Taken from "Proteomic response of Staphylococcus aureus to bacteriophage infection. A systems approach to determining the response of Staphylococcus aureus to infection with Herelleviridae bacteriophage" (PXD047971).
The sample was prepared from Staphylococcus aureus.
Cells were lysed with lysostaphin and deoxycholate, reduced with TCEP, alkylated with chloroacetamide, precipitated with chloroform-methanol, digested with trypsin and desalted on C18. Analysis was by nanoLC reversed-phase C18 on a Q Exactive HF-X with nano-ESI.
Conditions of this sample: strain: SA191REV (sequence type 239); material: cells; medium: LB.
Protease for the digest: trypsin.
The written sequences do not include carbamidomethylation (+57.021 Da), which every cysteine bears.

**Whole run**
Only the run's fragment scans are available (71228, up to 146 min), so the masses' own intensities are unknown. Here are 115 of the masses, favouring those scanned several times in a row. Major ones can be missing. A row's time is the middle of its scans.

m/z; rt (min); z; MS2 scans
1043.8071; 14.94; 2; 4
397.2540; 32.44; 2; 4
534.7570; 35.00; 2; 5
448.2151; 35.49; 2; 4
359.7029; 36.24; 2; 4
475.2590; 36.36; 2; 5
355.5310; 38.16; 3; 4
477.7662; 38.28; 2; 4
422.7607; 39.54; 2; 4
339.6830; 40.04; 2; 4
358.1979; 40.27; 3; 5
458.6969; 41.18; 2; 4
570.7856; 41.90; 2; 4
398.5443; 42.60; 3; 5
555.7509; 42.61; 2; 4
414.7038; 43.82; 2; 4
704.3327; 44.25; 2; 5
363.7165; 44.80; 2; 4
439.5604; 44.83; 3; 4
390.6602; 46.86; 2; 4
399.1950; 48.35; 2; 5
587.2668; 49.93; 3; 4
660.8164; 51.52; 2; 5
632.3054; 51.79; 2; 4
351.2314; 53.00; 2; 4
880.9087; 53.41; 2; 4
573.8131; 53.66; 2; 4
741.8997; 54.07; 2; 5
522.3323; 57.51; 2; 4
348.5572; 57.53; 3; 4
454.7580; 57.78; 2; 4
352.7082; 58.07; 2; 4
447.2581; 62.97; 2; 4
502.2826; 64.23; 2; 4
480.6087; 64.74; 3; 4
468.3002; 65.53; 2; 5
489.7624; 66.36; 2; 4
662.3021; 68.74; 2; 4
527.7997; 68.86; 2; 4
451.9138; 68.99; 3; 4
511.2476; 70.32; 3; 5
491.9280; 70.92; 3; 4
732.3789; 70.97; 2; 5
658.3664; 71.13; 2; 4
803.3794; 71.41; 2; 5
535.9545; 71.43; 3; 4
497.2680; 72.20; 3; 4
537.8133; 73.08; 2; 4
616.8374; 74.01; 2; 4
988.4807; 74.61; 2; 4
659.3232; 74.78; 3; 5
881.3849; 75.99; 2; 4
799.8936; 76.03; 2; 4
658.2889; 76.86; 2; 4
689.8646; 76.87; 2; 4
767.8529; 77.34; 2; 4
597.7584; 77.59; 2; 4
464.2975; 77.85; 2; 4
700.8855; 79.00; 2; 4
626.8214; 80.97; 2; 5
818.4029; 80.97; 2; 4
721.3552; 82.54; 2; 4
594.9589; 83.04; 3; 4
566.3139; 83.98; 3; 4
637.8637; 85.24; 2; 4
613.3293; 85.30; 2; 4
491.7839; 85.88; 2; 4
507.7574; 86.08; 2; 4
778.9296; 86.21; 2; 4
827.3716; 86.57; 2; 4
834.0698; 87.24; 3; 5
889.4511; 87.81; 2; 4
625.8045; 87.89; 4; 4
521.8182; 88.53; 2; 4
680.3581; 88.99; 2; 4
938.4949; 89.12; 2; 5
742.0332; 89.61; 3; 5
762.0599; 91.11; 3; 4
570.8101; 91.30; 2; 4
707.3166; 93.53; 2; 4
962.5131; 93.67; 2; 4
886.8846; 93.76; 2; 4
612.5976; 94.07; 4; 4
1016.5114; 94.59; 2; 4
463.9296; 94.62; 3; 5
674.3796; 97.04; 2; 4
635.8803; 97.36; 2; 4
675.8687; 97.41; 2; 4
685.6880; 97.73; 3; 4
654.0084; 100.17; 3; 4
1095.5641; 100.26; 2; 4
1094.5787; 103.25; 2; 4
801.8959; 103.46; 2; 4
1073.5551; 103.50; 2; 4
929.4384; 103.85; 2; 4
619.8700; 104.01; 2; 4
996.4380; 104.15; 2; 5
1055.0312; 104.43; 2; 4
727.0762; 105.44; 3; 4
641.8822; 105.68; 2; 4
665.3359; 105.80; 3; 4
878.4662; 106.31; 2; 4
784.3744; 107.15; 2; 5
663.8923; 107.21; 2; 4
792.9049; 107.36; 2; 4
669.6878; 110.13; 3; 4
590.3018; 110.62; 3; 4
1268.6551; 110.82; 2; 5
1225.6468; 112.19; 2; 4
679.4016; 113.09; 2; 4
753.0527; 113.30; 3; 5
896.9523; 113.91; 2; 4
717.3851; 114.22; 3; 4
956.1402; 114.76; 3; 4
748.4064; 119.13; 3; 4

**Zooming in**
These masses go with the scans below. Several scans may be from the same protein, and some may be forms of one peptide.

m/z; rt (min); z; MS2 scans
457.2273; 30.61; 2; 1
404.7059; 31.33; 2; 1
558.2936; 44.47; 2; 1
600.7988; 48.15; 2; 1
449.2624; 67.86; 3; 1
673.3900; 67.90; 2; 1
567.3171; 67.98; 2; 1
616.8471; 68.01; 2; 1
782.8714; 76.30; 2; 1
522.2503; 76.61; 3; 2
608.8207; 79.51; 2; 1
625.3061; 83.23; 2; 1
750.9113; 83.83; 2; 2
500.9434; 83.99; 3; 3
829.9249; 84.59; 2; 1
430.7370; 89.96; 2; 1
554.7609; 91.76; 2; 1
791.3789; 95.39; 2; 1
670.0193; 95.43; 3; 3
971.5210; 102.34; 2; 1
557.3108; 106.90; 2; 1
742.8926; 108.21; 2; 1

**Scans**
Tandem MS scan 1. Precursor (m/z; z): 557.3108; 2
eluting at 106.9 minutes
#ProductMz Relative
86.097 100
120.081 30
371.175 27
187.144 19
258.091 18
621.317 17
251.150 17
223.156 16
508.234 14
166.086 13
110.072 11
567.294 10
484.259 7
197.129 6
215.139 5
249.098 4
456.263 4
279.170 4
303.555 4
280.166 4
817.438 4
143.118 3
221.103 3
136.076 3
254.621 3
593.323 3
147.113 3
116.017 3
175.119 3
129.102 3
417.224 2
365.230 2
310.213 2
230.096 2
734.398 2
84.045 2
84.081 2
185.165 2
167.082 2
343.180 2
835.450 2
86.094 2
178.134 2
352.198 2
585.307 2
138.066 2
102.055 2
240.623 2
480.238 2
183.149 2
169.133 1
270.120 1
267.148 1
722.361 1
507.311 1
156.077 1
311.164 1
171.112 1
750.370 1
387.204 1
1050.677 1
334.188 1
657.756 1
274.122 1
Candidates, best first:
* HIPCLITIF 0.99
Fragment assignments: [(86.097, "Imm-L/I"), (110.072, "Imm-H"), (120.081, "Imm-F"), (166.086, "y1"), (187.144, "internal-IT-28"), (197.129, "internal-IT-18"), (215.139, "internal-IT"), (223.156, "a2"), (230.096, "internal-PC-28"), (251.150, "b2"), (254.621, "b4^2"), (258.091, "internal-PC"), (274.122, "internal-CL"), (279.170, "y2"), (311.164, "b5^2"), (371.175, "internal-IPC"), (387.204, "internal-CLI"), (480.238, "a4"), (484.259, "internal-IPCL"), (508.234, "b4"), (585.307, "internal-PCLIT"), (593.323, "a5"), (621.317, "b5"), (734.398, "b6"), (817.438, "b7-18"), (835.450, "b7")]

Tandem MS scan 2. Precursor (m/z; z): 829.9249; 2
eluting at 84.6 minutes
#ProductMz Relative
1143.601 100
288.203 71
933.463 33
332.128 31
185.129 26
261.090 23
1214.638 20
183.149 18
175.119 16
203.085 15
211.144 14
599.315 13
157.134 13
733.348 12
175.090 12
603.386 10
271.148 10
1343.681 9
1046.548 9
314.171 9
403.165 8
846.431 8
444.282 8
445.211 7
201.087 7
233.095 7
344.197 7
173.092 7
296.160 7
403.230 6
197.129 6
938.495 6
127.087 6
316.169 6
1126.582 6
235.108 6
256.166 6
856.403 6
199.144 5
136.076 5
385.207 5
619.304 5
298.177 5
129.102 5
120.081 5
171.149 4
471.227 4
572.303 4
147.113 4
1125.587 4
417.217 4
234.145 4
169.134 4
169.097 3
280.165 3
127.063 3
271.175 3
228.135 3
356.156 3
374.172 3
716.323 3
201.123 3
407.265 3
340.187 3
Candidates, best first:
* LAMEAPISLNSEDIR 0.99
Fragment assignments: [(157.134, "a2"), (169.097, "internal-AP"), (173.092, "internal-EA-28"), (175.090, "internal-AM-28"), (175.119, "y1"), (183.149, "internal-PI-28"), (185.129, "b2"), (201.087, "internal-EA"), (201.123, "internal-IS"), (203.085, "internal-AM"), (211.144, "internal-PI"), (228.135, "internal-LN"), (233.095, "internal-ME-28"), (261.090, "internal-ME"), (271.175, "y2-17"), (280.165, "internal-PIS-18"), (288.203, "y2"), (298.177, "internal-PIS"), (316.169, "b3"), (332.128, "internal-AME"), (403.165, "internal-AMEA"), (403.230, "y3"), (417.217, "a4"), (445.211, "b4"), (572.303, "y10^2"), (599.315, "y11-17^2"), (619.304, "y5"), (716.323, "y6-17"), (733.348, "y6"), (846.431, "y7"), (933.463, "y8"), (1046.548, "y9"), (1125.587, "y10-18"), (1126.582, "y10-17"), (1143.601, "y10"), (1214.638, "y11"), (1343.681, "y12")]

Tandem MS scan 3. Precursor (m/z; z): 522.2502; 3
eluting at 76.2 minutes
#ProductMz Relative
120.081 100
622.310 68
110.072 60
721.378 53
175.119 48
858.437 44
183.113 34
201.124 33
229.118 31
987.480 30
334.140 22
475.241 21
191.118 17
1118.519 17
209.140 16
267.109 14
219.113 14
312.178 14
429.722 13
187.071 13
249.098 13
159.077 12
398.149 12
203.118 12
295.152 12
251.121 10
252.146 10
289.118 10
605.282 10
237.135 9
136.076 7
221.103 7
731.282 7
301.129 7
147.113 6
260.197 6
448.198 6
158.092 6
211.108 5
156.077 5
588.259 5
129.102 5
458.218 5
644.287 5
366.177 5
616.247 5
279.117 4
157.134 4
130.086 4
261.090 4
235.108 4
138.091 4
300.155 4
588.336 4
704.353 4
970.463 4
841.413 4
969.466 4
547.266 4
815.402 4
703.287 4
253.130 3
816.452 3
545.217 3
Candidates, best first:
* IDAFMEHVFYHR 0.99
Fragment assignments: [(110.072, "Imm-H"), (120.081, "Imm-F"), (136.076, "Imm-Y"), (158.092, "y1-17"), (159.077, "internal-DA-28"), (175.119, "y1"), (187.071, "internal-DA"), (191.118, "internal-AF-28"), (201.124, "a2"), (209.140, "internal-HV-28"), (211.108, "b2-18"), (219.113, "internal-AF"), (229.118, "b2"), (237.135, "internal-HV"), (249.098, "internal-EH-18"), (251.121, "internal-FM-28"), (261.090, "internal-ME"), (267.109, "internal-EH"), (279.117, "internal-FM"), (295.152, "y2-17"), (300.155, "b3"), (301.129, "internal-YH"), (312.178, "y2"), (334.140, "internal-DAF"), (366.177, "internal-EHV"), (398.149, "internal-MEH"), (429.722, "y6^2"), (448.198, "internal-FYH"), (458.218, "y3-17"), (475.241, "y3"), (545.217, "internal-FMEH"), (547.266, "internal-HVFY"), (605.282, "y4-17"), (622.310, "y4"), (704.353, "y5-17"), (721.378, "y5"), (841.413, "y6-17"), (858.437, "y6"), (969.466, "y7-18"), (970.463, "y7-18 isotope"), (987.480, "y7"), (1118.519, "y8")]

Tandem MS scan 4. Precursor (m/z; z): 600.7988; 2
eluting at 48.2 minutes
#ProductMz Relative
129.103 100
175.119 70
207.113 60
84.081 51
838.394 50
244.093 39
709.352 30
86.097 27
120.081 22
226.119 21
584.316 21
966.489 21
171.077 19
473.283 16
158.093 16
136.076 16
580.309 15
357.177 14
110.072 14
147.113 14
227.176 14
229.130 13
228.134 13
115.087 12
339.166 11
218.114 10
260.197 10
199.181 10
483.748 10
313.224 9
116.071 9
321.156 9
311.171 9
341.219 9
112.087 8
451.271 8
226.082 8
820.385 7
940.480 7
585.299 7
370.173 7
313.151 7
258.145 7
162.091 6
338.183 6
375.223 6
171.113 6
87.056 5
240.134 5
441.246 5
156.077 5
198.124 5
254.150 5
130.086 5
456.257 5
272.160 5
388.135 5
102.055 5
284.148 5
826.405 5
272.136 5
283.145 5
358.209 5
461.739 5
Candidates, best first:
* SFKEEEIYR 0.99
Fragment assignments: [(84.081, "Imm-K-17"), (86.097, "Imm-L/I"), (102.055, "Imm-E"), (112.087, "Imm-R-17"), (120.081, "Imm-F"), (136.076, "Imm-Y"), (158.093, "y1-17"), (175.119, "y1"), (207.113, "a2"), (321.156, "y2-17"), (338.183, "y2"), (388.135, "internal-EEE"), (451.271, "y3"), (483.748, "y7^2"), (580.309, "y4"), (709.352, "y5"), (820.385, "y6-18"), (838.394, "y6"), (966.489, "y7")]

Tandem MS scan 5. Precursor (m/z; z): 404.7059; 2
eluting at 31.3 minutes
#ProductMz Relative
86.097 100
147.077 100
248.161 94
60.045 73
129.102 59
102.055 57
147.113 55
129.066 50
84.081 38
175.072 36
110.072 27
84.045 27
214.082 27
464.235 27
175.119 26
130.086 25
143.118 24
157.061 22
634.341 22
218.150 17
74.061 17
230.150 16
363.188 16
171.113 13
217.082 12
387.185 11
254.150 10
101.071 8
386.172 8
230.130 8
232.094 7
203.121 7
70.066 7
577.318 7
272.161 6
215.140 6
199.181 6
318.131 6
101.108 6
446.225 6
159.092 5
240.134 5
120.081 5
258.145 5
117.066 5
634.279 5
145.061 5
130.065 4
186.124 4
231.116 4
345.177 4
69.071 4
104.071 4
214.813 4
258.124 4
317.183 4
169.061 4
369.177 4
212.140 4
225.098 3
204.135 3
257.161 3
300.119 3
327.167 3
Candidates, best first:
* SSGLTDTK 0.99
Fragment assignments: [(60.045, "a1"), (74.061, "Imm-T"), (84.081, "Imm-K-17"), (86.097, "Imm-L/I"), (101.108, "Imm-K"), (117.066, "internal-SG-28"), (129.102, "y1-18"), (130.086, "y1-17"), (143.118, "internal-GL-28"), (145.061, "internal-SG"), (147.077, "a2"), (147.113, "y1"), (157.061, "b2-18"), (171.113, "internal-GL"), (175.072, "b2"), (214.082, "b3-18"), (215.140, "internal-LT"), (217.082, "internal-TD"), (230.150, "y2-18"), (232.094, "b3"), (240.134, "internal-SGL-18"), (248.161, "y2"), (254.150, "internal-GLT-18"), (258.145, "internal-SGL"), (272.161, "internal-GLT"), (300.119, "internal-TDT-18"), (317.183, "a4"), (318.131, "internal-TDT"), (327.167, "b4-18"), (345.177, "b4"), (363.188, "y3"), (387.185, "internal-GLTD"), (446.225, "b5"), (464.235, "y4"), (577.318, "y5"), (634.341, "y6")]

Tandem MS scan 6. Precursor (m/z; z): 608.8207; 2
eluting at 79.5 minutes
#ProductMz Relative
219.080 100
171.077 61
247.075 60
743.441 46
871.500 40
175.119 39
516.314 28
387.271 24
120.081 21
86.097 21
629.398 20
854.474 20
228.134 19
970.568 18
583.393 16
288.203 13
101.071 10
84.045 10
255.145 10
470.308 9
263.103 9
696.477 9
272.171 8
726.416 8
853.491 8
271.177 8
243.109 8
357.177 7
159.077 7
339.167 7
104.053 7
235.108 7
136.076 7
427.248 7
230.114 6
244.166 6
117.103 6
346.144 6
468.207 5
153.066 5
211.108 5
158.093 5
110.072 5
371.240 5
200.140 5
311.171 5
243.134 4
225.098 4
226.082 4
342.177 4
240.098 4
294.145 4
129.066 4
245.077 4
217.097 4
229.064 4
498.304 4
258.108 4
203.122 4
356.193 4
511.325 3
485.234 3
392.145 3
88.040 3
Candidates, best first:
* DMVQNIEVLR 0.99
Fragment assignments: [(84.045, "Imm-E-18"), (86.097, "Imm-L/I"), (88.040, "a1"), (101.071, "Imm-Q"), (104.053, "Imm-M"), (158.093, "y1-17"), (175.119, "y1"), (200.140, "internal-VQ-28"), (219.080, "a2"), (228.134, "internal-VQ"), (229.064, "b2-18"), (243.109, "internal-QN"), (243.134, "internal-IE"), (247.075, "b2"), (271.177, "y2-17"), (288.203, "y2"), (339.167, "internal-NIE-18"), (342.177, "internal-VQN"), (346.144, "b3"), (356.193, "internal-QNI"), (357.177, "internal-NIE"), (387.271, "y3"), (427.248, "y7-18^2"), (485.234, "internal-QNIE"), (498.304, "y4-18"), (516.314, "y4"), (629.398, "y5"), (726.416, "y6-17"), (743.441, "y6"), (853.491, "y7-18"), (854.474, "y7-17"), (871.500, "y7"), (970.568, "y8")]
Further peaks fit a co-eluting peptide: FDEQIIVVPR/2 at m/z 608.34, with b2 263.103, y2 272.171, y3 371.240, b3 392.145, y4 470.308, y5 583.393, y6 696.477

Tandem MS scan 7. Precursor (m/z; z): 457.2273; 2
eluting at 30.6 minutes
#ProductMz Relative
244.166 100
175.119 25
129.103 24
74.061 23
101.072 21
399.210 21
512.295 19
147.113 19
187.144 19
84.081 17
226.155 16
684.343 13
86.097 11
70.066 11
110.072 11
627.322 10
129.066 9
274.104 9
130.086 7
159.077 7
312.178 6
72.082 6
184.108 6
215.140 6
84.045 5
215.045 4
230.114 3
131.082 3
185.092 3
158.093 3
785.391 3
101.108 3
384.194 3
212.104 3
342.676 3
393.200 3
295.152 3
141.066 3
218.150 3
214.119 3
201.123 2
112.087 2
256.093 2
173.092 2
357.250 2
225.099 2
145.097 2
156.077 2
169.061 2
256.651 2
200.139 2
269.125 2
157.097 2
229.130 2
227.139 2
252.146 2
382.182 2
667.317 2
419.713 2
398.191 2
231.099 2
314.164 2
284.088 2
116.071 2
Candidates, best first:
* GATGDLSHR 0.99
Fragment assignments: [(74.061, "Imm-T"), (86.097, "Imm-L/I"), (101.072, "a2"), (110.072, "Imm-H"), (112.087, "Imm-R-17"), (129.066, "b2"), (158.093, "y1-17"), (175.119, "y1"), (212.104, "b3-18"), (230.114, "b3"), (256.093, "internal-TGD-18"), (256.651, "y4^2"), (269.125, "b4-18"), (274.104, "internal-TGD"), (295.152, "y2-17"), (312.178, "y2"), (314.164, "y5^2"), (342.676, "y6^2"), (382.182, "y3-17"), (384.194, "y7-18^2"), (393.200, "y7^2"), (399.210, "y3"), (419.713, "y8-18^2"), (512.295, "y4"), (627.322, "y5"), (667.317, "y6-17"), (684.343, "y6"), (785.391, "y7")]

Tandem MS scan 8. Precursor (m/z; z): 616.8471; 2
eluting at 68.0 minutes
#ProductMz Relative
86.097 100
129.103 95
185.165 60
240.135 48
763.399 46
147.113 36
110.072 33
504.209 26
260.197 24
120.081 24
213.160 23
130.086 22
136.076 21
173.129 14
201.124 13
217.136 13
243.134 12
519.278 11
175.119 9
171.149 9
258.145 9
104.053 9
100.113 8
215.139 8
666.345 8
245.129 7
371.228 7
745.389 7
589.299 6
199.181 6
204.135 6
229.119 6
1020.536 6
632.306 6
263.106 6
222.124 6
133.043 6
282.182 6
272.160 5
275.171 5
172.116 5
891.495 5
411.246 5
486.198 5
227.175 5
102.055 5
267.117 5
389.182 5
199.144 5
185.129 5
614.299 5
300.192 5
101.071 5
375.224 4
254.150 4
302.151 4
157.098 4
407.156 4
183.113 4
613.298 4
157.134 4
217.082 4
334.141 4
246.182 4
Candidates, best first:
* VIEKPFGSDLK 0.99
Fragment assignments: [(86.097, "Imm-L/I"), (102.055, "Imm-E"), (120.081, "Imm-F"), (129.103, "y1-18"), (130.086, "y1-17"), (147.113, "y1"), (185.165, "a2"), (201.124, "internal-DL-28"), (213.160, "b2"), (215.139, "internal-IE-28"), (229.119, "internal-DL"), (240.135, "internal-EK-18"), (243.134, "internal-IE"), (245.129, "internal-PF"), (258.145, "internal-EK"), (260.197, "y2"), (275.171, "b5-18^2"), (302.151, "internal-PFG"), (371.228, "internal-IEK"), (375.224, "y3"), (389.182, "internal-PFGS"), (407.156, "internal-FGSD"), (504.209, "internal-PFGSD"), (519.278, "y5"), (666.345, "y6"), (745.389, "y7-18"), (763.399, "y7"), (891.495, "y8"), (1020.536, "y9")]

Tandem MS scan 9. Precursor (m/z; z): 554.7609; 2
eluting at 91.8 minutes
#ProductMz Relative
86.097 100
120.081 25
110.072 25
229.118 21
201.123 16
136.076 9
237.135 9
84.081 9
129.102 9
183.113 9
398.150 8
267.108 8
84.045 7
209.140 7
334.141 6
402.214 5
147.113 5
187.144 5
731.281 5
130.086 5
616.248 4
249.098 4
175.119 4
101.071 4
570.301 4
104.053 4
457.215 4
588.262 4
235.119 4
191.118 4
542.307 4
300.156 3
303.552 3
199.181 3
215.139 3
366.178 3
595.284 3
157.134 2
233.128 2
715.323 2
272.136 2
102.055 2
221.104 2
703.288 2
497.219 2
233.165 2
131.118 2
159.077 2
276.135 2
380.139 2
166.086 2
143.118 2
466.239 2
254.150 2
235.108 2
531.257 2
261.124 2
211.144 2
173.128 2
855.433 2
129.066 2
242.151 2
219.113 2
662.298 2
Compared with scan 3, the neutral mass is about 456.22 Da lighter. The peaks in common include scan 3's b2 and b3. Moved by the same mass: scan 3's y4 to 166.086 (y1 here), y6 to 402.214 (y3 here), y7 to 531.257 (y4 here), y8 to 662.298 (y5 here).
Candidates, best first:
* IDAFMEHVF 0.80
* anything else 0.20
Fragment assignments: [(84.045, "Imm-E-18"), (86.097, "Imm-L/I"), (102.055, "Imm-E"), (104.053, "Imm-M"), (110.072, "Imm-H"), (120.081, "Imm-F"), (166.086, "y1"), (191.118, "internal-AF-28"), (201.123, "a2"), (209.140, "internal-HV-28"), (219.113, "internal-AF"), (229.118, "b2"), (237.135, "internal-HV"), (249.098, "internal-EH-18"), (267.108, "internal-EH"), (300.156, "b3"), (334.141, "internal-DAF"), (366.178, "internal-EHV"), (380.139, "internal-MEH-18"), (398.150, "internal-MEH"), (402.214, "y3"), (497.219, "internal-MEHV"), (531.257, "y4"), (662.298, "y5")]

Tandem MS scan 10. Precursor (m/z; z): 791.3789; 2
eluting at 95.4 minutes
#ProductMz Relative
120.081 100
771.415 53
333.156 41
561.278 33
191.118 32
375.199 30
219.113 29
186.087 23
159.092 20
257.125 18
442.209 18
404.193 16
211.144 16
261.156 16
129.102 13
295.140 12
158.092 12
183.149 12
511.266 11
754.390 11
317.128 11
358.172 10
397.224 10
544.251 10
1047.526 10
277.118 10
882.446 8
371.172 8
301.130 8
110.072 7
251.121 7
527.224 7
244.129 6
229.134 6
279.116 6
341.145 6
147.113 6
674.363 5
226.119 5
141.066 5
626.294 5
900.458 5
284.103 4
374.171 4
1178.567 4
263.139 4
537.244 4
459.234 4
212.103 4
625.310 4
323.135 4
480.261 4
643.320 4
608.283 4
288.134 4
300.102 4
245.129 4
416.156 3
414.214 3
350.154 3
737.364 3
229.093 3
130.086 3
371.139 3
Candidates, best first:
* FANAMFEPLWNNK 0.99
Fragment assignments: [(120.081, "Imm-F"), (129.102, "y1-18"), (130.086, "y1-17"), (147.113, "y1"), (158.092, "internal-AN-28"), (159.092, "Imm-W"), (183.149, "internal-PL-28"), (186.087, "internal-AN"), (191.118, "a2"), (211.144, "internal-PL"), (219.113, "b2"), (229.093, "internal-NN"), (244.129, "y2-17"), (251.121, "internal-MF-28"), (257.125, "internal-ANA"), (261.156, "y2"), (277.118, "internal-FE"), (279.116, "internal-MF"), (301.130, "internal-WN"), (317.128, "internal-NAM"), (333.156, "b3"), (350.154, "internal-AMF"), (358.172, "y3-17"), (374.171, "internal-FEP"), (375.199, "y3"), (397.224, "internal-PLW"), (404.193, "b4"), (414.214, "internal-LWN"), (511.266, "internal-PLWN"), (544.251, "y4-17"), (561.278, "y4"), (625.310, "y10^2"), (674.363, "y5"), (754.390, "y6-17"), (771.415, "y6"), (882.446, "y7-18"), (900.458, "y7"), (1047.526, "y8"), (1178.567, "y9")]

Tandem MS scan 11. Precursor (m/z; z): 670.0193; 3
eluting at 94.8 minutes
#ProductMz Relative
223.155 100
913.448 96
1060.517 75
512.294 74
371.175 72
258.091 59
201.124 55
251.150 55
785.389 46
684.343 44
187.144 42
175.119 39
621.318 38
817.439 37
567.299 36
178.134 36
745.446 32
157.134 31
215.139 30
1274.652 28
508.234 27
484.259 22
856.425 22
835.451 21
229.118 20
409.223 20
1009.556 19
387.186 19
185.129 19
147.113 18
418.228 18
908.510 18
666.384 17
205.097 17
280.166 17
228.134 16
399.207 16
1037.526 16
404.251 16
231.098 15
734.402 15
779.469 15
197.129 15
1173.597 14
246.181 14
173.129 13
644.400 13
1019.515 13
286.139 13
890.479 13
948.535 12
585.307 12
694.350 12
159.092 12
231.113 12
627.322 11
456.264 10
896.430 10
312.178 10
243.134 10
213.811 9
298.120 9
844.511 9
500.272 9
Against scan 1, the neutral mass is about 894.43 Da heavier. The peaks in common include that scan's b2, b4, b5, b6 and b7. Shifted by that mass: scan 1's y1 to 1060.517 (y10 here), y2 to 1173.597 (y11 here).
Candidates, best first:
* HIPCLITIFGATGDLSHR 0.99
Fragment assignments: [(173.129, "internal-LS-28"), (175.119, "y1"), (187.144, "internal-IT-28"), (197.129, "internal-IT-18"), (201.124, "internal-LS"), (205.097, "internal-FG"), (215.139, "internal-IT"), (223.155, "a2"), (229.118, "internal-DL"), (251.150, "b2"), (258.091, "internal-PC"), (286.139, "internal-GDL"), (312.178, "y2"), (371.175, "internal-IPC"), (387.186, "internal-TGDL"), (399.207, "y3"), (409.223, "b7-18^2"), (418.228, "b7^2"), (484.259, "internal-IPCL"), (508.234, "b4"), (512.294, "y4"), (585.307, "internal-PCLIT"), (621.318, "b5"), (627.322, "y5"), (684.343, "y6"), (734.402, "b6"), (785.389, "y7"), (817.439, "b7-18"), (835.451, "b7"), (856.425, "y8"), (896.430, "y9-17"), (913.448, "y9"), (948.535, "b8"), (1060.517, "y10"), (1173.597, "y11"), (1274.652, "y12")]
Further peaks fit a co-eluting peptide: ALFTEIVYGTVK/2 at m/z 670.88, with y1 147.113, b2 185.129, y2 246.181, y4 404.251, y6 666.384, y7 779.469, y8 908.510, y9 1009.556

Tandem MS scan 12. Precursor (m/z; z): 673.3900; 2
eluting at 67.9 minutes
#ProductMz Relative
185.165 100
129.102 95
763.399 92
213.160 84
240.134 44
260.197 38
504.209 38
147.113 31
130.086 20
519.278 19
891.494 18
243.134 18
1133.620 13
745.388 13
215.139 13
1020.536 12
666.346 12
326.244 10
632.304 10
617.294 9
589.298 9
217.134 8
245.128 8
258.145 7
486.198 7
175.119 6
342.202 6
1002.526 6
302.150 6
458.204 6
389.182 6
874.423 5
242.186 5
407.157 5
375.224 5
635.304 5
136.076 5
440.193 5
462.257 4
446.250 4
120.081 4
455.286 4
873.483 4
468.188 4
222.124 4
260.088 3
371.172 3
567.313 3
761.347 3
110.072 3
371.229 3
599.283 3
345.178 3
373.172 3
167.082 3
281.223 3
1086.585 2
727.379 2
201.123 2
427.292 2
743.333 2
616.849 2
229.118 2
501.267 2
Against scan 8, this peptide measures about 113.09 Da heavier. Recurring here: scan 8's y1, y2, y3, y5, y6, y7, y8 and y9. Shifted by that mass: that scan's b2 to 326.244 (b3 here).
Candidates, best first:
* LVIEKPFGSDLK 0.99
Fragment assignments: [(120.081, "Imm-F"), (129.102, "y1-18"), (130.086, "y1-17"), (147.113, "y1"), (185.165, "a2"), (201.123, "internal-DL-28"), (213.160, "b2"), (215.139, "internal-IE-28"), (217.134, "internal-PF-28"), (229.118, "internal-DL"), (240.134, "internal-EK-18"), (242.186, "y2-18"), (243.134, "internal-IE"), (245.128, "internal-PF"), (258.145, "internal-EK"), (260.088, "internal-GSD"), (260.197, "y2"), (302.150, "internal-PFG"), (326.244, "b3"), (342.202, "internal-VIE"), (371.229, "internal-IEK"), (373.172, "internal-GSDL"), (375.224, "y3"), (389.182, "internal-PFGS"), (407.157, "internal-FGSD"), (427.292, "a4"), (446.250, "y8^2"), (455.286, "b4"), (462.257, "y4"), (501.267, "y5-18"), (504.209, "internal-PFGSD"), (519.278, "y5"), (567.313, "y10^2"), (616.849, "y11^2"), (617.294, "internal-PFGSDL"), (666.346, "y6"), (745.388, "y7-18"), (763.399, "y7"), (873.483, "y8-18"), (891.494, "y8"), (1002.526, "y9-18"), (1020.536, "y9"), (1086.585, "b10"), (1133.620, "y10")]

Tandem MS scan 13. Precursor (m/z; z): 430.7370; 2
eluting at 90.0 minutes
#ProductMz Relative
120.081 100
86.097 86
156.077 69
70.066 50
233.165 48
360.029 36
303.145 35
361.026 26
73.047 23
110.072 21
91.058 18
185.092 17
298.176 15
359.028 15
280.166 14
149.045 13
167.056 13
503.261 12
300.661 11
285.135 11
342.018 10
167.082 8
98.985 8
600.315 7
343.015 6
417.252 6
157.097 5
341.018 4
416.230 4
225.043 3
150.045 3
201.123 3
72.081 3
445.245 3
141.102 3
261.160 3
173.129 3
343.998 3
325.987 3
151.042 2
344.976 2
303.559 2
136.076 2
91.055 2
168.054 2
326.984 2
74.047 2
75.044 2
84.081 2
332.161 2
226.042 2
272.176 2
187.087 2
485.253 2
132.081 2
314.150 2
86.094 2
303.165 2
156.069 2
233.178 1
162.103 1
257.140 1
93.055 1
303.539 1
Candidates, best first:
* LFPSIFH 0.95
Fragment assignments: [(70.066, "Imm-P"), (86.097, "Imm-L/I"), (110.072, "Imm-H"), (120.081, "Imm-F"), (156.077, "y1"), (157.097, "internal-PS-28"), (167.082, "internal-PS-18"), (173.129, "internal-SI-28"), (185.092, "internal-PS"), (201.123, "internal-SI"), (233.165, "a2"), (261.160, "b2"), (280.166, "internal-PSI-18"), (285.135, "y2-18"), (298.176, "internal-PSI"), (300.661, "y5^2"), (303.145, "y2"), (314.150, "internal-FPS-18"), (332.161, "internal-FPS"), (416.230, "y3"), (417.252, "a4"), (445.245, "b4"), (485.253, "y4-18"), (503.261, "y4"), (600.315, "y5")]

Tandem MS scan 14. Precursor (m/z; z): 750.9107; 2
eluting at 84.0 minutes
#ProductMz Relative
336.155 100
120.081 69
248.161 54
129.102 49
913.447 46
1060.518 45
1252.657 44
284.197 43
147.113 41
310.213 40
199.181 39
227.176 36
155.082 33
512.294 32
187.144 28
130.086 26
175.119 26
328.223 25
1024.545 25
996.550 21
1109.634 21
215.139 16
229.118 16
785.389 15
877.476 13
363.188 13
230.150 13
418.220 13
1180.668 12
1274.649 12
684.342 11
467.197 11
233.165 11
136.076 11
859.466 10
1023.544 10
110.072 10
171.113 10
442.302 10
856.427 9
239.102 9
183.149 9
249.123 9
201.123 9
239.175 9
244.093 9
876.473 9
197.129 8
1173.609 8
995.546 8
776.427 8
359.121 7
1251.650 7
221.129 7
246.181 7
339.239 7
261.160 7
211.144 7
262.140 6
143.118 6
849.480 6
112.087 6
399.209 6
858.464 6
Compared with scan 11, the neutral mass is about 507.23 Da lighter. The peaks in common include scan 11's y4, y6, y7, y8, y9, y10, y11 and y12. Moved by the same mass: that scan's b6 to 227.176 (b2 here), b7 to 328.223 (b3 here).
Candidates, best first:
* LITIFGATGDLSHR 0.99
Fragment assignments: [(110.072, "Imm-H"), (112.087, "Imm-R-17"), (120.081, "Imm-F"), (175.119, "y1"), (199.181, "a2"), (227.176, "b2"), (310.213, "b3-18"), (328.223, "b3"), (399.209, "y3"), (512.294, "y4"), (684.342, "y6"), (785.389, "y7"), (856.427, "y8"), (913.447, "y9"), (1060.518, "y10"), (1173.609, "y11"), (1274.649, "y12")]

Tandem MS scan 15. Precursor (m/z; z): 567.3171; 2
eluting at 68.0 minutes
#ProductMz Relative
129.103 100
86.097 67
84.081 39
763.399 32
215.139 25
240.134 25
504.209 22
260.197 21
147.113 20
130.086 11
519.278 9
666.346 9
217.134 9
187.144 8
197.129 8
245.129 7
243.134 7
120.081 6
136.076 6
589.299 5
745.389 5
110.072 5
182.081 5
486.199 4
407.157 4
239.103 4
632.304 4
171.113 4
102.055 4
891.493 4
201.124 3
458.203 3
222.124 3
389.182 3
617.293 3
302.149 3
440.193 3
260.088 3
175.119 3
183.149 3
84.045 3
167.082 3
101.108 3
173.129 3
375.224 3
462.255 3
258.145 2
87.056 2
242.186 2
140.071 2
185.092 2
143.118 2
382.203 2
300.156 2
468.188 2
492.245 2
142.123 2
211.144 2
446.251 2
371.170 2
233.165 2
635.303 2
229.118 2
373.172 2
Compared with scan 8, this peptide measures about 99.06 Da lighter. Recurring here: that scan's y1, y2, y3, y5, y6, y7 and y8.
Candidates, best first:
* IEKPFGSDLK 0.90
Fragment assignments: [(84.045, "Imm-E-18"), (84.081, "Imm-K-17"), (86.097, "Imm-L/I"), (101.108, "Imm-K"), (102.055, "Imm-E"), (120.081, "Imm-F"), (129.103, "y1-18"), (130.086, "y1-17"), (147.113, "y1"), (201.124, "internal-DL-28"), (215.139, "a2"), (217.134, "internal-PF-28"), (229.118, "internal-DL"), (240.134, "internal-EK-18"), (242.186, "y2-18"), (243.134, "b2"), (245.129, "internal-PF"), (258.145, "internal-EK"), (260.088, "internal-GSD"), (260.197, "y2"), (302.149, "internal-PFG"), (373.172, "internal-GSDL"), (375.224, "y3"), (382.203, "y7^2"), (389.182, "internal-PFGS"), (407.157, "internal-FGSD"), (446.251, "y8^2"), (462.255, "y4"), (504.209, "internal-PFGSD"), (519.278, "y5"), (617.293, "internal-PFGSDL"), (666.346, "y6"), (745.389, "y7-18"), (763.399, "y7"), (891.493, "y8")]

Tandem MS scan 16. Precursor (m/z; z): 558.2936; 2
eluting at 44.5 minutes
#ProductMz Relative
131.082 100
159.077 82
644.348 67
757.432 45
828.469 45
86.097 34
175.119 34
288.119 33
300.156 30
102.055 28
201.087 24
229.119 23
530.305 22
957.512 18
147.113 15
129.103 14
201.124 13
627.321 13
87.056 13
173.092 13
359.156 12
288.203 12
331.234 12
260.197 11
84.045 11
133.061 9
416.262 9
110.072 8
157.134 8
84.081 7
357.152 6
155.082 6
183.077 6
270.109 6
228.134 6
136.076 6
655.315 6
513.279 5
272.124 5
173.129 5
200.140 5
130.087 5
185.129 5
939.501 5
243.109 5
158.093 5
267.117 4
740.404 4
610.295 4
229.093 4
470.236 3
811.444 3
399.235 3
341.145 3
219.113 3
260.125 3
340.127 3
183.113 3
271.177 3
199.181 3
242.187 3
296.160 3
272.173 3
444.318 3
Candidates, best first:
* SAEALNNQIR 0.99
Fragment assignments: [(84.045, "Imm-E-18"), (86.097, "Imm-L/I"), (87.056, "Imm-N"), (102.055, "Imm-E"), (131.082, "a2"), (157.134, "internal-AL-28"), (158.093, "y1-17"), (159.077, "b2"), (173.092, "internal-AE-28"), (175.119, "y1"), (183.077, "internal-AE-18"), (185.129, "internal-AL"), (200.140, "internal-LN-28"), (201.087, "internal-AE"), (228.134, "internal-LN"), (229.093, "internal-NN"), (243.109, "internal-NQ"), (260.125, "a3"), (270.109, "b3-18"), (271.177, "y2-17"), (272.124, "internal-AEA"), (288.119, "b3"), (288.203, "y2"), (341.145, "b4-18"), (357.152, "internal-NNQ"), (359.156, "b4"), (399.235, "y3-17"), (416.262, "y3"), (470.236, "internal-LNNQ"), (513.279, "y4-17"), (530.305, "y4"), (627.321, "y5-17"), (644.348, "y5"), (740.404, "y6-17"), (757.432, "y6"), (811.444, "y7-17"), (828.469, "y7"), (939.501, "y8-18"), (957.512, "y8")]

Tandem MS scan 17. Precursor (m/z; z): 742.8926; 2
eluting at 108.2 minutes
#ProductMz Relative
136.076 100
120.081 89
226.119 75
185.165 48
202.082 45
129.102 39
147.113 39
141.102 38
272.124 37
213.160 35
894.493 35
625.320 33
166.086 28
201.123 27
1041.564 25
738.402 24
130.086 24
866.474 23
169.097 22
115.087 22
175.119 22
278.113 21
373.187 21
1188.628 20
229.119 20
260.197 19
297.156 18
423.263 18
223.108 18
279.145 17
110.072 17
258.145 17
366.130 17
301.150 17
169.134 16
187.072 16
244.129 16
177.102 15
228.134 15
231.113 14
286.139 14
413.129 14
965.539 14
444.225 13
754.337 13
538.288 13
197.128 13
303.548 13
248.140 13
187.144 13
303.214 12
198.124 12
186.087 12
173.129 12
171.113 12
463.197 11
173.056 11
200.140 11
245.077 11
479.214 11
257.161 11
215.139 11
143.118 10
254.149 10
Candidates, best first:
* APQFFGVISDYLK 0.99
Fragment assignments: [(120.081, "Imm-F"), (129.102, "y1-18"), (130.086, "y1-17"), (136.076, "Imm-Y"), (141.102, "a2"), (147.113, "y1"), (169.097, "b2"), (260.197, "y2"), (279.145, "b3-18"), (297.156, "b3"), (366.130, "internal-SDY"), (373.187, "internal-PQF"), (423.263, "y3"), (444.225, "b4"), (479.214, "internal-ISDY"), (538.288, "y4"), (625.320, "y5"), (738.402, "y6"), (894.493, "y8"), (1041.564, "y9"), (1188.628, "y10")]

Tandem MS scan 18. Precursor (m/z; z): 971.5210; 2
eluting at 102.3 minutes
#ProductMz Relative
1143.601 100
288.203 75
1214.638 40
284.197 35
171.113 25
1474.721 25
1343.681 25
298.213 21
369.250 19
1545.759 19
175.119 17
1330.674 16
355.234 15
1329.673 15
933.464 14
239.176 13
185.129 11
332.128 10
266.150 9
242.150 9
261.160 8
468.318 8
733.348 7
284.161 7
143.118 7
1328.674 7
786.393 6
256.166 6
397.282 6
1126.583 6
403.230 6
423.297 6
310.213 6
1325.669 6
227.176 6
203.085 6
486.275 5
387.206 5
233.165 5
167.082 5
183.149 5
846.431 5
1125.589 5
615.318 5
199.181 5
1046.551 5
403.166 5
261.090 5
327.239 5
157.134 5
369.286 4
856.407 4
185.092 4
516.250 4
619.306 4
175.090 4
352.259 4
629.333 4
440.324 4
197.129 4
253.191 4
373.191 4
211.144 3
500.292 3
Relative to scan 2, this peptide measures about 283.19 Da heavier. Shared peaks include scan 2's y5, y6, y7, y8, y9, y10, y11 and y12. Shifted by that mass: that scan's b2 to 468.318 (b5 here).
Candidates, best first:
* VALLAMEAPISLNSEDIR 0.99
Fragment assignments: [(143.118, "a2"), (157.134, "internal-AL-28"), (171.113, "b2"), (175.090, "internal-AM-28"), (175.119, "y1"), (183.149, "internal-PI-28"), (185.129, "internal-AL"), (199.181, "internal-LL-28"), (203.085, "internal-AM"), (211.144, "internal-PI"), (227.176, "internal-LL"), (261.090, "internal-ME"), (284.197, "b3"), (288.203, "y2"), (298.213, "internal-ALL"), (332.128, "internal-AME"), (369.250, "internal-ALLA"), (369.286, "a4"), (397.282, "b4"), (403.166, "internal-AMEA"), (403.230, "y3"), (440.324, "a5"), (468.318, "b5"), (619.306, "y5"), (733.348, "y6"), (846.431, "y7"), (933.464, "y8"), (1046.551, "y9"), (1125.589, "y10-18"), (1126.583, "y10-17"), (1143.601, "y10"), (1214.638, "y11"), (1325.669, "y12-18"), (1343.681, "y12"), (1474.721, "y13"), (1545.759, "y14")]

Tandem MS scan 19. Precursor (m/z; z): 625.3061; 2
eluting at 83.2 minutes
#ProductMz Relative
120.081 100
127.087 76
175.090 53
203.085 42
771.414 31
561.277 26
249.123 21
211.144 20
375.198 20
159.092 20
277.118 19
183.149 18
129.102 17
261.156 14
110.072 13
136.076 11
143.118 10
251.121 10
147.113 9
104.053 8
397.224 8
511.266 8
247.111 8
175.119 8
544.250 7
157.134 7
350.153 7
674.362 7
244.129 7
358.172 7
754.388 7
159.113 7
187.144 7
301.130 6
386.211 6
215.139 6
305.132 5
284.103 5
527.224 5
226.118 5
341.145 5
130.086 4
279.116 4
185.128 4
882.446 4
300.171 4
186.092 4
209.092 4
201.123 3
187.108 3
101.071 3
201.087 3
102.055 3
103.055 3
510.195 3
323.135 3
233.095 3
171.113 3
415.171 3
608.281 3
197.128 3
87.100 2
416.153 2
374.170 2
Against scan 10, this peptide measures about 332.15 Da lighter. Recurring here: scan 10's y1, y2, y3, y4, y5 and y6.
Candidates, best first:
* AMFEPLWNNK 0.99
Fragment assignments: [(102.055, "Imm-E"), (104.053, "Imm-M"), (120.081, "Imm-F"), (129.102, "y1-18"), (130.086, "y1-17"), (147.113, "y1"), (159.092, "Imm-W"), (175.090, "a2"), (183.149, "internal-PL-28"), (203.085, "b2"), (211.144, "internal-PL"), (244.129, "y2-17"), (249.123, "internal-FE-28"), (251.121, "internal-MF-28"), (261.156, "y2"), (277.118, "internal-FE"), (279.116, "internal-MF"), (300.171, "internal-LW"), (301.130, "internal-WN"), (350.153, "b3"), (358.172, "y3-17"), (374.170, "internal-FEP"), (375.198, "y3"), (386.211, "y6^2"), (397.224, "internal-PLW"), (415.171, "internal-WNN"), (511.266, "internal-PLWN"), (544.250, "y4-17"), (561.277, "y4"), (674.362, "y5"), (754.388, "y6-17"), (771.414, "y6"), (882.446, "y7-18")]

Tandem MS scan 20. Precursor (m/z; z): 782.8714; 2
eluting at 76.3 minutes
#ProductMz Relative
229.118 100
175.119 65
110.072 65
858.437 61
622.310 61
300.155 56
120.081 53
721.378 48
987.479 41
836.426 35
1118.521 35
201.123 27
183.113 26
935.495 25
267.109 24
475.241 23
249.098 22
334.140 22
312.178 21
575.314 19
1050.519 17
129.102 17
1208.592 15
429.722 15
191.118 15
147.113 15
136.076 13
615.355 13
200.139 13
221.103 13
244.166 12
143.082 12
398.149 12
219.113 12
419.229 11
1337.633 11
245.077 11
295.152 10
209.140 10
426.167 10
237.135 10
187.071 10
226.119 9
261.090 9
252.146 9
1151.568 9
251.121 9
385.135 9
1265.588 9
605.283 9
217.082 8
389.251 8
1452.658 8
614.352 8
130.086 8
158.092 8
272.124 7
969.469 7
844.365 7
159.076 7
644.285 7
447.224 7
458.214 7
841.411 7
Same neutral mass as scan 3, in a different charge state and at about the same time. Shared peaks include that scan's y2, y3, y4, y5, y6, y6^2, y7 and y8.
Candidates, best first:
* IDAFMEHVFYHR 0.99
Fragment assignments: [(110.072, "Imm-H"), (120.081, "Imm-F"), (136.076, "Imm-Y"), (158.092, "y1-17"), (159.076, "internal-DA-28"), (175.119, "y1"), (187.071, "internal-DA"), (191.118, "internal-AF-28"), (201.123, "a2"), (209.140, "internal-HV-28"), (219.113, "internal-AF"), (229.118, "b2"), (237.135, "internal-HV"), (249.098, "internal-EH-18"), (261.090, "internal-ME"), (267.109, "internal-EH"), (295.152, "y2-17"), (300.155, "b3"), (312.178, "y2"), (334.140, "internal-DAF"), (398.149, "internal-MEH"), (419.229, "a4"), (429.722, "y6^2"), (447.224, "b4"), (458.214, "y3-17"), (475.241, "y3"), (605.283, "y4-17"), (622.310, "y4"), (721.378, "y5"), (841.411, "y6-17"), (844.365, "b7"), (858.437, "y6"), (969.469, "y7-18"), (987.479, "y7"), (1118.521, "y8"), (1265.588, "y9")]
Further peaks fit a co-eluting peptide: IDEGTDVNFGELTR/2 at m/z 783.37, with y3 389.251, y5 575.314, y7 836.426, y8 935.495, y9 1050.519, y10 1151.568, y11 1208.592, y12 1337.633, y13 1452.658

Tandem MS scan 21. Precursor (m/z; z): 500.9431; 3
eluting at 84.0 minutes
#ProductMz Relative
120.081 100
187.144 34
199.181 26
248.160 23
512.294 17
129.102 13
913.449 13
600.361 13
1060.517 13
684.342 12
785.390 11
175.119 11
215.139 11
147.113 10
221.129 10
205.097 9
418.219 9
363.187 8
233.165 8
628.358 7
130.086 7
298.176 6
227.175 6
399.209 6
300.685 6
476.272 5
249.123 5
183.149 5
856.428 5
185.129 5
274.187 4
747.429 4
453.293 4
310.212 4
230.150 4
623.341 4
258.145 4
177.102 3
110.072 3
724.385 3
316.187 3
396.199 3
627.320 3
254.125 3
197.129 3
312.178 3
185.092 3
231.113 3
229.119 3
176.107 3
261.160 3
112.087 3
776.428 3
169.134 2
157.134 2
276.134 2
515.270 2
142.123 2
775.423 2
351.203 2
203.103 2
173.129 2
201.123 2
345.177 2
The same neutral mass as scan 14, in a different charge state and at about the same time. Shared peaks include scan 14's y1, y3, y4, y6, y7, y8, y9 and y10.
Candidates, best first:
* LITIFGATGDLSHR 0.99
Fragment assignments: [(110.072, "Imm-H"), (112.087, "Imm-R-17"), (120.081, "Imm-F"), (173.129, "internal-LS-28"), (175.119, "y1"), (177.102, "internal-FG-28"), (187.144, "internal-IT-28"), (197.129, "internal-IT-18"), (199.181, "a2"), (201.123, "internal-LS"), (205.097, "internal-FG"), (215.139, "internal-IT"), (227.175, "b2"), (229.119, "internal-DL"), (233.165, "internal-IF-28"), (261.160, "internal-IF"), (276.134, "internal-FGA"), (310.212, "b3-18"), (312.178, "y2"), (399.209, "y3"), (512.294, "y4"), (627.320, "y5"), (684.342, "y6"), (785.390, "y7"), (856.428, "y8"), (913.449, "y9"), (1060.517, "y10")]

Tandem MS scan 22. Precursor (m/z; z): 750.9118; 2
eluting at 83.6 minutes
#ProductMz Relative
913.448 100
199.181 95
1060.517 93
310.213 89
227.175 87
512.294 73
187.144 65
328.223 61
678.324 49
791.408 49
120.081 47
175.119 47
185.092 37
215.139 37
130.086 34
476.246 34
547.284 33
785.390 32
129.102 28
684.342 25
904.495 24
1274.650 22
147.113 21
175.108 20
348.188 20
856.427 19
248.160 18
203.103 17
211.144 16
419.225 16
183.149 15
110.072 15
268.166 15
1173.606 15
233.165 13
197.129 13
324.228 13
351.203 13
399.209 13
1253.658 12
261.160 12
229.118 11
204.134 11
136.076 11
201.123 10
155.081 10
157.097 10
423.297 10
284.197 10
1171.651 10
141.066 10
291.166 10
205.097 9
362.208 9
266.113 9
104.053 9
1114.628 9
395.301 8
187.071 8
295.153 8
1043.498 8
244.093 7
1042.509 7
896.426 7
Same neutral mass as scan 21, at another charge and at about the same time. Recurring here: that scan's y1, y3, y4, y6, y7, y8, y9 and y10.
Candidates, best first:
* LITIFGATGDLSHR 0.99
Fragment assignments: [(110.072, "Imm-H"), (120.081, "Imm-F"), (175.119, "y1"), (187.144, "internal-IT-28"), (197.129, "internal-IT-18"), (199.181, "a2"), (201.123, "internal-LS"), (205.097, "internal-FG"), (215.139, "internal-IT"), (227.175, "b2"), (229.118, "internal-DL"), (233.165, "internal-IF-28"), (261.160, "internal-IF"), (295.153, "y2-17"), (310.213, "b3-18"), (328.223, "b3"), (362.208, "internal-TIF"), (399.209, "y3"), (423.297, "b4-18"), (512.294, "y4"), (684.342, "y6"), (785.390, "y7"), (856.427, "y8"), (896.426, "y9-17"), (913.448, "y9"), (1042.509, "y10-18"), (1043.498, "y10-17"), (1060.517, "y10"), (1173.606, "y11"), (1274.650, "y12")]

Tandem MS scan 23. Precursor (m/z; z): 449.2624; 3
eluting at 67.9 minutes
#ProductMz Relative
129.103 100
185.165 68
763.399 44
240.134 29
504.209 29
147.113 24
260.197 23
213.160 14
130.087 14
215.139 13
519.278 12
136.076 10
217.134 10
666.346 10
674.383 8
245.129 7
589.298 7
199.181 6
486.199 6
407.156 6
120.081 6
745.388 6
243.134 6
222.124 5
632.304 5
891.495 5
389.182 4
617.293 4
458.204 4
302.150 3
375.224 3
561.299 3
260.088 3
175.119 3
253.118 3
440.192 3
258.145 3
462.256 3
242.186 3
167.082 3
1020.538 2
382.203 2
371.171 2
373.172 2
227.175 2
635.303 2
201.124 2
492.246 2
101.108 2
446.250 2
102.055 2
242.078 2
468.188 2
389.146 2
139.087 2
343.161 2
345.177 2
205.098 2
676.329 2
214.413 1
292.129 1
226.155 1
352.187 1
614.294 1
The same neutral mass as scan 12, at another charge and at about the same time. Recurring here: that scan's y3, y4, y5, y6, y7, y8, y8^2 and y9.
Candidates, best first:
* LVIEKPFGSDLK 0.99
Fragment assignments: [(101.108, "Imm-K"), (102.055, "Imm-E"), (120.081, "Imm-F"), (129.103, "y1-18"), (130.087, "y1-17"), (147.113, "y1"), (185.165, "a2"), (205.098, "internal-FG"), (213.160, "b2"), (215.139, "internal-IE-28"), (217.134, "internal-PF-28"), (226.155, "internal-KP"), (240.134, "internal-EK-18"), (242.078, "internal-GSD-18"), (242.186, "y2-18"), (243.134, "internal-IE"), (245.129, "internal-PF"), (258.145, "internal-EK"), (260.088, "internal-GSD"), (260.197, "y2"), (292.129, "internal-FGS"), (302.150, "internal-PFG"), (373.172, "internal-GSDL"), (375.224, "y3"), (382.203, "y7^2"), (389.182, "internal-PFGS"), (407.156, "internal-FGSD"), (446.250, "y8^2"), (462.256, "y4"), (504.209, "internal-PFGSD"), (519.278, "y5"), (617.293, "internal-PFGSDL"), (666.346, "y6"), (745.388, "y7-18"), (763.399, "y7"), (891.495, "y8"), (1020.538, "y9")]

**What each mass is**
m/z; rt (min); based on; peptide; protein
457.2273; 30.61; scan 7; GATGDLSHR; zwf
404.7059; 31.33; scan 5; SSGLTDTK; zwf
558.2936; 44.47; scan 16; SAEALNNQIR; zwf
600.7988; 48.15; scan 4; SFKEEEIYR; zwf
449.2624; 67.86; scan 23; LVIEKPFGSDLK; zwf
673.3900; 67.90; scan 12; LVIEKPFGSDLK; zwf
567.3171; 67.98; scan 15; IEKPFGSDLK; zwf
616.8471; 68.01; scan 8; VIEKPFGSDLK; zwf
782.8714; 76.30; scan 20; IDAFMEHVFYHR; zwf
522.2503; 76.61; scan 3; IDAFMEHVFYHR; zwf
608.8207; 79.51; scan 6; DMVQNIEVLR; zwf
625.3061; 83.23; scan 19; AMFEPLWNNK; zwf
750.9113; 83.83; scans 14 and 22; LITIFGATGDLSHR; zwf
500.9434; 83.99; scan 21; LITIFGATGDLSHR; zwf
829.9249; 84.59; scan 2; LAMEAPISLNSEDIR; zwf
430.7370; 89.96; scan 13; LFPSIFH; zwf
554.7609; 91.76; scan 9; IDAFMEHVF (uncertain); zwf, if the peptide is right
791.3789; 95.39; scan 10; FANAMFEPLWNNK; zwf
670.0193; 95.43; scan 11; HIPCLITIFGATGDLSHR; zwf
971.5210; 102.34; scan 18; VALLAMEAPISLNSEDIR; zwf
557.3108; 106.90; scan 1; HIPCLITIF; zwf
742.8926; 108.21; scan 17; APQFFGVISDYLK; zwf

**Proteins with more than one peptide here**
- Scans 1, 2, 3, 4, 5, 6, 7, 8, 10, 11, 12, 13, 14, 15, 16, 17, 18, 19, 20, 21, 22 and 23: 18 peptides of Glucose-6-phosphate 1-dehydrogenase (zwf, A0A5S9I3W4). These scans cover residues 7-24, 26-32, 76-87, 123-143, 148-169, 171-179, 187-209 and 249-266 of its 494 residues. Scan 9 may belong here too.